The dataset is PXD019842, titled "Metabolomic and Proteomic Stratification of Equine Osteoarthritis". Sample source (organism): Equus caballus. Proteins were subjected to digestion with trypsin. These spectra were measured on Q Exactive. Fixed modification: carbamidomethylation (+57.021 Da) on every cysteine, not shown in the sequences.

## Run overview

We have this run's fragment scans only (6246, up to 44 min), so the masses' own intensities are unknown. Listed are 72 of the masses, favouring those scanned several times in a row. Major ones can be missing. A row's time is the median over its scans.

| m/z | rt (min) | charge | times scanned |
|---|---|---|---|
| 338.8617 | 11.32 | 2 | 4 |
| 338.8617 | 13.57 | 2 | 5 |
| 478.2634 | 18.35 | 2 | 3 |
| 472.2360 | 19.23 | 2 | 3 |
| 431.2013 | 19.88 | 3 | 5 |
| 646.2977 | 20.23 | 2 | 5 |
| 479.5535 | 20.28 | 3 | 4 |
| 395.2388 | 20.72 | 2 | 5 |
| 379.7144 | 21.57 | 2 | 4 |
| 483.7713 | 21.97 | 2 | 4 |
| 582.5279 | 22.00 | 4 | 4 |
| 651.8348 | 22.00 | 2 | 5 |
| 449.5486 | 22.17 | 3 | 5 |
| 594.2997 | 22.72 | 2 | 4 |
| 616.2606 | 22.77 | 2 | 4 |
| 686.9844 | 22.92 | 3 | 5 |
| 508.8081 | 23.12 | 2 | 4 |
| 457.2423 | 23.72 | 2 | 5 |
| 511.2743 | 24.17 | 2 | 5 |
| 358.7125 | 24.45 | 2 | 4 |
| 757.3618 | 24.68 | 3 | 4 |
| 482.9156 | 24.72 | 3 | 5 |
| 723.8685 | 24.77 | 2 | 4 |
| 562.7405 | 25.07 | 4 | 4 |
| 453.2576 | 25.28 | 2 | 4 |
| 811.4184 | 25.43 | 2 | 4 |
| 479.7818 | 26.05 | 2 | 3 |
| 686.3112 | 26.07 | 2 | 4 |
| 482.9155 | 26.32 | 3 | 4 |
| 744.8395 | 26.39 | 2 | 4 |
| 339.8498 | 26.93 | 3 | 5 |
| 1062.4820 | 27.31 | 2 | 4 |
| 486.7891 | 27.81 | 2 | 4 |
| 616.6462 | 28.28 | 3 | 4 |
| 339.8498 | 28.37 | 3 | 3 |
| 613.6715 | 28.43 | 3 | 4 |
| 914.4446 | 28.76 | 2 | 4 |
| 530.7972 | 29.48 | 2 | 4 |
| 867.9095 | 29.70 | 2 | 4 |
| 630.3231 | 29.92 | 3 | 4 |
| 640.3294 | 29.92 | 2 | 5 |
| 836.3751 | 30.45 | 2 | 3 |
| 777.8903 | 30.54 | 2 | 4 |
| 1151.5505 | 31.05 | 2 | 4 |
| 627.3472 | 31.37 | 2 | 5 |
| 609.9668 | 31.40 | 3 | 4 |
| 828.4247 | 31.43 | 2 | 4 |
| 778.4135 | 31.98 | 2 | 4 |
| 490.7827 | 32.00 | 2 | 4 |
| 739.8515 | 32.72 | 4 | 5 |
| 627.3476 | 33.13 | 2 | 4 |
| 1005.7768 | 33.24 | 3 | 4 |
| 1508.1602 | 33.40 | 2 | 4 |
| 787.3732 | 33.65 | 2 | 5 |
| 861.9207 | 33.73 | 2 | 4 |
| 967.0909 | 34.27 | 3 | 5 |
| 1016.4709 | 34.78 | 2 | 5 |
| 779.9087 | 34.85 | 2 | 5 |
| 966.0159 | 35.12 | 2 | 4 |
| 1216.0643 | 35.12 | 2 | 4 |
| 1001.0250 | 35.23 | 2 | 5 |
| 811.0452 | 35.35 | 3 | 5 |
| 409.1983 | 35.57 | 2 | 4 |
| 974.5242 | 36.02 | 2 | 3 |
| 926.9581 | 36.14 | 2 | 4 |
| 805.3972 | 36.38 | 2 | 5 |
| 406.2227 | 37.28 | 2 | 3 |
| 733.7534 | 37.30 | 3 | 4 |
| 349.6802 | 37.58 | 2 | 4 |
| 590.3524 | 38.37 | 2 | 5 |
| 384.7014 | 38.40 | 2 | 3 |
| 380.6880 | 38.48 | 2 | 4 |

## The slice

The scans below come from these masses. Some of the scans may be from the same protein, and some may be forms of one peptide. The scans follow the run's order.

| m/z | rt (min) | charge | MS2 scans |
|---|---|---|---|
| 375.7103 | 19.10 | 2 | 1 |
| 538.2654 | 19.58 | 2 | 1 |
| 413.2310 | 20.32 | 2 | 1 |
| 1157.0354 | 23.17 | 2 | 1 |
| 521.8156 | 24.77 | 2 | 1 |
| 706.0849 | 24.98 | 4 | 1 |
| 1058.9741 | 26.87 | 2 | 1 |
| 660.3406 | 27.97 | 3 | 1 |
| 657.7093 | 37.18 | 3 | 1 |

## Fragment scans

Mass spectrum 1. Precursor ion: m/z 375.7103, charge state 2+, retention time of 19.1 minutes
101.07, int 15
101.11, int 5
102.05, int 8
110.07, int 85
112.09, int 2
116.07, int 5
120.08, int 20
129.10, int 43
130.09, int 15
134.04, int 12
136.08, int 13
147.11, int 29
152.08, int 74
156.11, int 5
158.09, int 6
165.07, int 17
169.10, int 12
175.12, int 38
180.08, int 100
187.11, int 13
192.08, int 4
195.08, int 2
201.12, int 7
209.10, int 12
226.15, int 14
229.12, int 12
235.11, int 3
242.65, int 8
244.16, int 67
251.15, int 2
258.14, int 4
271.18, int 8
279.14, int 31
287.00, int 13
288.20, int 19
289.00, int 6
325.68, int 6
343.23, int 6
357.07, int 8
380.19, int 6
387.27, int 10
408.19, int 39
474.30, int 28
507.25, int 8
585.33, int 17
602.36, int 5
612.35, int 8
Peak identities: none
Possible peptides: unknown

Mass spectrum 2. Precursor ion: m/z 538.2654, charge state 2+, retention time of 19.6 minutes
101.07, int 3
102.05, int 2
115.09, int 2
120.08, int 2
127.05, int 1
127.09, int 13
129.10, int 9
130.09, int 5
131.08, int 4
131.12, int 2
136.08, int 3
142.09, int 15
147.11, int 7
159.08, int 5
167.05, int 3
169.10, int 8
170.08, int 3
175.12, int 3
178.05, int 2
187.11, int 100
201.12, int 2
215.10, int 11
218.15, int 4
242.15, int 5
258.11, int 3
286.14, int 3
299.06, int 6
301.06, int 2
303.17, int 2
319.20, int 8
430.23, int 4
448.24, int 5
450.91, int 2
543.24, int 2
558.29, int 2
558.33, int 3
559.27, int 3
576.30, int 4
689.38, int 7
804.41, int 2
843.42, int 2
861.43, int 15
Peak identities: imm. Q 101.07, imm. E 102.05, y1-H2O 129.10, y1-NH3 130.09, y1 147.11, a2 187.11, y2-NH3 201.12, b2 215.10, y2 218.15, internal LQ 242.15, internal QE 258.11, internal GDL 286.14, y3 319.20, y4-H2O 430.23, y4 448.24, y5-H2O 558.29, y5-NH3 559.27, y5 576.30, y6 689.38, y7 804.41, y8-H2O 843.42, y8 861.43
Possible peptides:
  DVGDLQETAK 0.99
From: Fibulin-1 (FBLN1, A0A3Q2GXX5)

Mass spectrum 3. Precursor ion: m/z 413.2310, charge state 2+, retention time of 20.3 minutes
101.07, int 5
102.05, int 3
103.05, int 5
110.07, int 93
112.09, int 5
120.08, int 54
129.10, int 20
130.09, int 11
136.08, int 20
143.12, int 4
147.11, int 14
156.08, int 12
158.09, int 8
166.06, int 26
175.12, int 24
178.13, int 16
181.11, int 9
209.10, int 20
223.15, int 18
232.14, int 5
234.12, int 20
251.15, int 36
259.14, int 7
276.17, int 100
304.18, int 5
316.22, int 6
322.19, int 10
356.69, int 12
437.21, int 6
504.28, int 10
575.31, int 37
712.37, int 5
Peak identities: imm. H 110.07, imm. R-NH3 112.09, y1-NH3 158.09, y1 175.12, internal HA-CO 181.11, internal HA 209.10, a2 223.15, b2 251.15, y2-NH3 259.14, y2 276.17, b3-H2O 304.18, b3 322.19, y6 2+ 356.69, internal HALD 437.21, y4 504.28, y5 575.31, y6 712.37
Possible peptides:
  LHALDTR 0.99
From: C-type lectin domain family 11 member A (CLEC11A, A0A9L0TE40)

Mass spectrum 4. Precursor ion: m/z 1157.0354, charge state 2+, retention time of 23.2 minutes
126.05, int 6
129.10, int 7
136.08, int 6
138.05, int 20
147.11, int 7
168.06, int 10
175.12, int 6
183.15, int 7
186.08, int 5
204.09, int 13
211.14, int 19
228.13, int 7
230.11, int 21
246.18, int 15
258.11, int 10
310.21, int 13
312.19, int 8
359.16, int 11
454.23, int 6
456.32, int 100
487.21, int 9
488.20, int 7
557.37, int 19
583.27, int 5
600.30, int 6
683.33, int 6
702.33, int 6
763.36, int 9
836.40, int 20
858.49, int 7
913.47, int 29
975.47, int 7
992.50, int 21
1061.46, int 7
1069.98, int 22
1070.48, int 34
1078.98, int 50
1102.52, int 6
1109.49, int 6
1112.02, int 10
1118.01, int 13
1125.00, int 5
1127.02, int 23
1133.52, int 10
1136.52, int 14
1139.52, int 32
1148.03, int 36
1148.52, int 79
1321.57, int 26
Peak identities: imm. Y 136.08, y1 175.12, b2 228.13, b7 763.36, y7 836.40, y8-NH3 975.47, y8 992.50, b19-NH3 2+ 1061.46, b19 2+ 1069.98, b19 2+ 13C 1070.48, b10 1109.49, parent-H2O 2+ 1148.03, parent-NH3 2+ 1148.52, b12 1321.57
Possible peptides:
  NLSPSLESCVPDRGQQYQGR with a sodium ion in place of a proton (+21.982 Da) (unlocalised) 0.40
From: Prothrombin (F2, F7BFJ1), if the peptide is right

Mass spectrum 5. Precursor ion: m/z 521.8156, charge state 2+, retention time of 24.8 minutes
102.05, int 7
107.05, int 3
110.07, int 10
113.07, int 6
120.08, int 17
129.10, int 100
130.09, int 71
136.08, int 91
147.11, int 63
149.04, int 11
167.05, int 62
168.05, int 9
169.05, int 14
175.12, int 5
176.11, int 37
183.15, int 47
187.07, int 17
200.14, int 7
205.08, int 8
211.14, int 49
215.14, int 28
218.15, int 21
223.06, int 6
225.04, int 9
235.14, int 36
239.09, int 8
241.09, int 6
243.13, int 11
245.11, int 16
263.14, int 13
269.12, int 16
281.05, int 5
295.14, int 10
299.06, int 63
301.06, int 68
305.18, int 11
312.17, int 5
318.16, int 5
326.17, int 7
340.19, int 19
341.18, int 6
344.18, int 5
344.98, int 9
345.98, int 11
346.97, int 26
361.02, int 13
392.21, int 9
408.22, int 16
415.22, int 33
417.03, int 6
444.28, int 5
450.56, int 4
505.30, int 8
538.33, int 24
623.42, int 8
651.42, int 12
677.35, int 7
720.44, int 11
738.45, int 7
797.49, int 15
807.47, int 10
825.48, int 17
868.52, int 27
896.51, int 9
Peak identities: imm. E 102.05, y1-H2O 129.10, y1-NH3 130.09, y1 147.11, y2-H2O 200.14, y2 218.15, b2-NH3 295.14, y3 305.18, b2 312.17, y4 392.21, b3-NH3 408.22, y8 2+ 444.28, y5 505.30, b4 538.33, a5 623.42, b5 651.42, b6-H2O 720.44, b6 738.45, a7 797.49, b7-H2O 807.47, b7 825.48, a8 868.52, b8 896.51
Possible peptides:
  (+26)-ERILLSSAK 0.40
From: Albumin (ALB, P35747), if the peptide is right

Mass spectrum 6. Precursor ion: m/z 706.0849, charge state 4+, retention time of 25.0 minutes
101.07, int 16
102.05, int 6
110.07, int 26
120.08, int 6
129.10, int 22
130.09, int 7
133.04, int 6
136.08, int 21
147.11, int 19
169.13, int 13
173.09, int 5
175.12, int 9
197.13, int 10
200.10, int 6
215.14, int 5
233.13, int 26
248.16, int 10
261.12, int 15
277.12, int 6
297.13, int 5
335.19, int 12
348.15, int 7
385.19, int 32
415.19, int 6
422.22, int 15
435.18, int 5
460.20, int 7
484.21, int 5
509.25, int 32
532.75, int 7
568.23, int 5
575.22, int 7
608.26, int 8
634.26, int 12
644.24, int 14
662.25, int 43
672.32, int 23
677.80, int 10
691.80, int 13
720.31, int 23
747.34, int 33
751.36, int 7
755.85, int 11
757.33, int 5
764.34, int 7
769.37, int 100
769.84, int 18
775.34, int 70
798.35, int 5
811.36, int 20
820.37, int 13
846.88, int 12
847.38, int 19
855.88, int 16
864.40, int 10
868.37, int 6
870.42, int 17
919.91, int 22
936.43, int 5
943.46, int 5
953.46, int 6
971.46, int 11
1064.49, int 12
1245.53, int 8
Peak identities: imm. Q 101.07, imm. E 102.05, imm. H 110.07, y1-H2O 129.10, y1-NH3 130.09, imm. C(cam) 133.04, imm. Y 136.08, y1 147.11, internal PV-CO 169.13, internal TA 173.09, internal PV 197.13, internal AQ 200.10, internal LT 215.14, internal PY-CO 233.13, y2 248.16, internal PY 261.12, y3 335.19, internal PYS 348.15, y7 2+ 385.19, b3 415.19, y4 422.22, internal PYSS 435.18, y5 509.25, b4 575.22, internal PVCGGH 608.26, a5 634.26, b5-H2O 644.24, b5 662.25, y6 672.32, b12 2+ 691.80, b13 2+ 720.31, a6 747.34, y7-H2O 751.36, b6-H2O 757.33, y7 769.37, b14 2+ 769.84, b6 775.34, b15-H2O 2+ 811.36, b15 2+ 820.37, b16-H2O 2+ 846.88, b16-H2O 2+ 13C 847.38, b16 2+ 855.88, y8 870.42, b17 2+ 919.91, a8 943.46, b8 971.46, b11 1245.53
Possible peptides:
  REECSIPVCGGHGVTAQLTPYSSSTK 0.99
From: Prothrombin (F2, F7BFJ1)

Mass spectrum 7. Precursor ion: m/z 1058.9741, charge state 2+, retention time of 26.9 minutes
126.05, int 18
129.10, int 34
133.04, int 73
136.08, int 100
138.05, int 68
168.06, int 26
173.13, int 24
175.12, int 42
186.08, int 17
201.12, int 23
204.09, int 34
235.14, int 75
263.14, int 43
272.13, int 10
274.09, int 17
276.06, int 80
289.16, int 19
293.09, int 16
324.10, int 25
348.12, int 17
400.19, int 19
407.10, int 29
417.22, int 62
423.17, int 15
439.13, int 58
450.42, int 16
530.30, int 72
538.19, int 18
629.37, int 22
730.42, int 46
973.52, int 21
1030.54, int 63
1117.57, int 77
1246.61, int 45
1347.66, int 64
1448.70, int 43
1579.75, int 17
Peak identities: imm. C(cam) 133.04, imm. Y 136.08, internal TV-CO 173.13, y1 175.12, internal TV 201.12, a2 235.14, b2 263.14, y2-NH3 272.13, internal CD 276.06, y2 289.16, internal YC 324.10, internal DMT 348.12, y3-NH3 400.19, internal CDM 407.10, y3 417.22, b3 423.17, internal YCD 439.13, y4 530.30, b4 538.19, y5 629.37, y6 730.42, y8 973.52, y9 1030.54, y10 1117.57, y11 1246.61, y12 1347.66, y13 1448.70, y14 1579.75
Possible peptides:
  VYCDMTTESGGWTVIQNR 0.99
From: Fibrinogen beta chain (FGB, F6PH38)

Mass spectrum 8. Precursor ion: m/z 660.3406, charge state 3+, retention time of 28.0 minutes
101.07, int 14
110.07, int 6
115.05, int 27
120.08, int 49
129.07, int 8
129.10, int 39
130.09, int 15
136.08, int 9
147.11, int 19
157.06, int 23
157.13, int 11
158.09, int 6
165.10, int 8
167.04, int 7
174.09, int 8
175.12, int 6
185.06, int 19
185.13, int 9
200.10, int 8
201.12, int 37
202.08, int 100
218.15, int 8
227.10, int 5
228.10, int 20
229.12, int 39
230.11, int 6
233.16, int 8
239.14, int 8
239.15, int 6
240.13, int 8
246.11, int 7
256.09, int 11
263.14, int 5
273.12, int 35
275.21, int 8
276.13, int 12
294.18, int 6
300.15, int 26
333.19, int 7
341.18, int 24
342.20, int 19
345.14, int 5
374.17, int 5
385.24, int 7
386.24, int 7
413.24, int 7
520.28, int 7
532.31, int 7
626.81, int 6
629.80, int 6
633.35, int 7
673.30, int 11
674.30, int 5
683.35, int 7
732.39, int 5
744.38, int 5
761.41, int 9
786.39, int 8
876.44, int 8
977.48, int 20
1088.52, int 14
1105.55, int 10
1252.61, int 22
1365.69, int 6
Peak identities: imm. Q 101.07, imm. F 120.08, y1-H2O 129.10, y1-NH3 130.09, y1 147.11, internal AL-CO 157.13, a2 174.09, b2-NH3 185.06, internal AL 185.13, internal LD-CO 201.12, b2 202.08, internal LD 229.12, internal QT 230.11, b3-NH3 256.09, b3 273.12, y2 275.21, internal FQ 276.13, internal ALD 300.15, internal LDI 342.20, internal QTD 345.14, y3-NH3 386.24, internal ALDI 413.24, y4 532.31, y10 2+ 626.81, y5 633.35, y11 2+ 683.35, y6-NH3 744.38, y6 761.41, y7 876.44, y8 977.48, y9-NH3 1088.52, y9 1105.55, y10 1252.61, y11 1365.69
Possible peptides:
  SNALDIIFQTDQTEQKK 0.99
From: Complement C1s subcomponent (C1S, A0A9L0SXE9)

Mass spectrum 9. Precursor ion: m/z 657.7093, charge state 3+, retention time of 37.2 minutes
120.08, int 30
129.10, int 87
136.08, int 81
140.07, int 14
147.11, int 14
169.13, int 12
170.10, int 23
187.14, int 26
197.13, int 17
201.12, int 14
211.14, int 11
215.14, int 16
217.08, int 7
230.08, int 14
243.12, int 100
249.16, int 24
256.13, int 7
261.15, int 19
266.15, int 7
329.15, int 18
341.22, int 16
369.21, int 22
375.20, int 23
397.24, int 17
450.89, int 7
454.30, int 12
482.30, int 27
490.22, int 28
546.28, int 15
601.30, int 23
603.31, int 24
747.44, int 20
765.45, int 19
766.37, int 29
Peak identities: y1-H2O 129.10, imm. Y 136.08, y1 147.11, b2 211.14, internal PTG 256.13, y2 261.15, a4 341.22, b4 369.21, y3 375.20, internal LPVS 397.24, a5 454.30, b5 482.30, y4 490.22, y5 603.31, b8-H2O 747.44, b8 765.45, y6 766.37
Possible peptides:
  LPTGLPVSLLTLYLDNNK 0.99
From: Lumican (LUM, A0A9L0T021)

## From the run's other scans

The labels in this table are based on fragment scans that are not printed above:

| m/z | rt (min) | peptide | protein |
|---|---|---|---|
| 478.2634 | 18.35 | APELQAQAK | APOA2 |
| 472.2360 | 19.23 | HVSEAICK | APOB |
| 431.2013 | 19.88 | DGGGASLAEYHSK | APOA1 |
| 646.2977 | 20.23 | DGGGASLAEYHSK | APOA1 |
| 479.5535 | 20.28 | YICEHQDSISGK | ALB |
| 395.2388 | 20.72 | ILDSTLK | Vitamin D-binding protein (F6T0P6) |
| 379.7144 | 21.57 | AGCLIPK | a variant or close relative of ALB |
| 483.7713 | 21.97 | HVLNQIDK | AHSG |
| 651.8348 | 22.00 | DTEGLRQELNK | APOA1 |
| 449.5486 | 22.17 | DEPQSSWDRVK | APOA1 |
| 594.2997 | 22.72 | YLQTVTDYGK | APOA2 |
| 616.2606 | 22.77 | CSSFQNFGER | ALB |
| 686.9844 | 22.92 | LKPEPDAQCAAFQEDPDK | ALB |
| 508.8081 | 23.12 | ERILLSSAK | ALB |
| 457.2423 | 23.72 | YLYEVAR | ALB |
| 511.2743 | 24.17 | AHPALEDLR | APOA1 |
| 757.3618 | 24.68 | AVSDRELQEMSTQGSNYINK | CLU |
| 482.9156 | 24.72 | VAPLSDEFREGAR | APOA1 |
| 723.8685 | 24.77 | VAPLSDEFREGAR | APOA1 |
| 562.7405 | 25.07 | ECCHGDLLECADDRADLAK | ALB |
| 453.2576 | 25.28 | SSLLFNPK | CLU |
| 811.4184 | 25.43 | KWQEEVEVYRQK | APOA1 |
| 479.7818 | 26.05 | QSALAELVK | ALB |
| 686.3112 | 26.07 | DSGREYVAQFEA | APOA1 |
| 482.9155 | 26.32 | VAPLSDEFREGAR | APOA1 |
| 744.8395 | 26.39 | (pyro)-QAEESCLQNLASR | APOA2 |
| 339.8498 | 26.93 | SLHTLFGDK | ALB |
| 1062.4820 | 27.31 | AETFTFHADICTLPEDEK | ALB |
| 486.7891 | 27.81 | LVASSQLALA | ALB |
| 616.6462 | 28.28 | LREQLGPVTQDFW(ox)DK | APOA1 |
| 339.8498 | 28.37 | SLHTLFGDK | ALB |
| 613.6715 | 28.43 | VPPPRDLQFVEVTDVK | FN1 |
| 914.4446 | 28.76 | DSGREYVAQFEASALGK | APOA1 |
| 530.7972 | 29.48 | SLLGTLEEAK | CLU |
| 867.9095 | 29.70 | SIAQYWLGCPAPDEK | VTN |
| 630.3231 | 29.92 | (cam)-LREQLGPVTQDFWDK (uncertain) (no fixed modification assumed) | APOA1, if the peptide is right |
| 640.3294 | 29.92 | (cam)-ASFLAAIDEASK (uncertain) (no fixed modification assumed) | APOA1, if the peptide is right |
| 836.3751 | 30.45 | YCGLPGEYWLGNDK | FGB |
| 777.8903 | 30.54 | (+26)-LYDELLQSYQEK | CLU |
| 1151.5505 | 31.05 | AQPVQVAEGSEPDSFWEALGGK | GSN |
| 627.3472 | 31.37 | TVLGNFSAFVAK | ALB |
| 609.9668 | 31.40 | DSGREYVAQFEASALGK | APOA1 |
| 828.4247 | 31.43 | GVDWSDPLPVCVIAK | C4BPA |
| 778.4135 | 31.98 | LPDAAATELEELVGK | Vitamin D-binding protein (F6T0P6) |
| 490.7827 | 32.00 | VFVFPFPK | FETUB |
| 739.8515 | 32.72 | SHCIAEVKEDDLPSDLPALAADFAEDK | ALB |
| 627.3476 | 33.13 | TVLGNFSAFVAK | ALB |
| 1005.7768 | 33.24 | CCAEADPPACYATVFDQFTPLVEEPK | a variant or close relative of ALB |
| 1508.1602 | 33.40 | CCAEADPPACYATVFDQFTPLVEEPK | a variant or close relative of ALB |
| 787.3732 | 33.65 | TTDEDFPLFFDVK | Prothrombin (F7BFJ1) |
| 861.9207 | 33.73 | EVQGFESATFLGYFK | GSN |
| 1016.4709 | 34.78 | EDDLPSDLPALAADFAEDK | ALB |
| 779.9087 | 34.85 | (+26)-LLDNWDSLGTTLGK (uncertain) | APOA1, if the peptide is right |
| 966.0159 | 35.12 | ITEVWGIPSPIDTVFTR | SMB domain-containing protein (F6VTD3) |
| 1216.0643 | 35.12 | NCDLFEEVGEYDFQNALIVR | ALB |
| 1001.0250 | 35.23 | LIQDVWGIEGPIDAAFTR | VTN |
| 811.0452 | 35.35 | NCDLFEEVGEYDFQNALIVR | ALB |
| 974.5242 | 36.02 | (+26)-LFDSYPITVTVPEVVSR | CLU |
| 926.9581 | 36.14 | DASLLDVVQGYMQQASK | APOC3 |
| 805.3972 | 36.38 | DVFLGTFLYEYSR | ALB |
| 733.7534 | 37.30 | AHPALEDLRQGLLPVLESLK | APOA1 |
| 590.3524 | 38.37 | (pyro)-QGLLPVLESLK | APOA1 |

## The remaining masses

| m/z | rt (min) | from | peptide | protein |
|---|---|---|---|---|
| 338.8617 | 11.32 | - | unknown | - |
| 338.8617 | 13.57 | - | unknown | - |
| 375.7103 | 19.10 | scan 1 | unknown | - |
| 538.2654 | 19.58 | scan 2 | DVGDLQETAK | FBLN1 |
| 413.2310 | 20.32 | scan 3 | LHALDTR | CLEC11A |
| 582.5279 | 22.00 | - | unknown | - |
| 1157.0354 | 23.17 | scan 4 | NLSPSLESCVPDRGQQYQGR with a sodium ion in place of a proton (+21.982 Da) (unlocalised) (only a guess) | Prothrombin (F7BFJ1), if the peptide is right |
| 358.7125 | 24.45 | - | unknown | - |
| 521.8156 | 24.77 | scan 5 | (+26)-ERILLSSAK (only a guess) | ALB, if the peptide is right |
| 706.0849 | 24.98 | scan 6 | REECSIPVCGGHGVTAQLTPYSSSTK | Prothrombin (F7BFJ1) |
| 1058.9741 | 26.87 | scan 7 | VYCDMTTESGGWTVIQNR | FGB |
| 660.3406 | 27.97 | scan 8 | SNALDIIFQTDQTEQKK | C1S |
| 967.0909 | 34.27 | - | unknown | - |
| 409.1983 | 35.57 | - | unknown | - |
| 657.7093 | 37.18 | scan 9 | LPTGLPVSLLTLYLDNNK | LUM |
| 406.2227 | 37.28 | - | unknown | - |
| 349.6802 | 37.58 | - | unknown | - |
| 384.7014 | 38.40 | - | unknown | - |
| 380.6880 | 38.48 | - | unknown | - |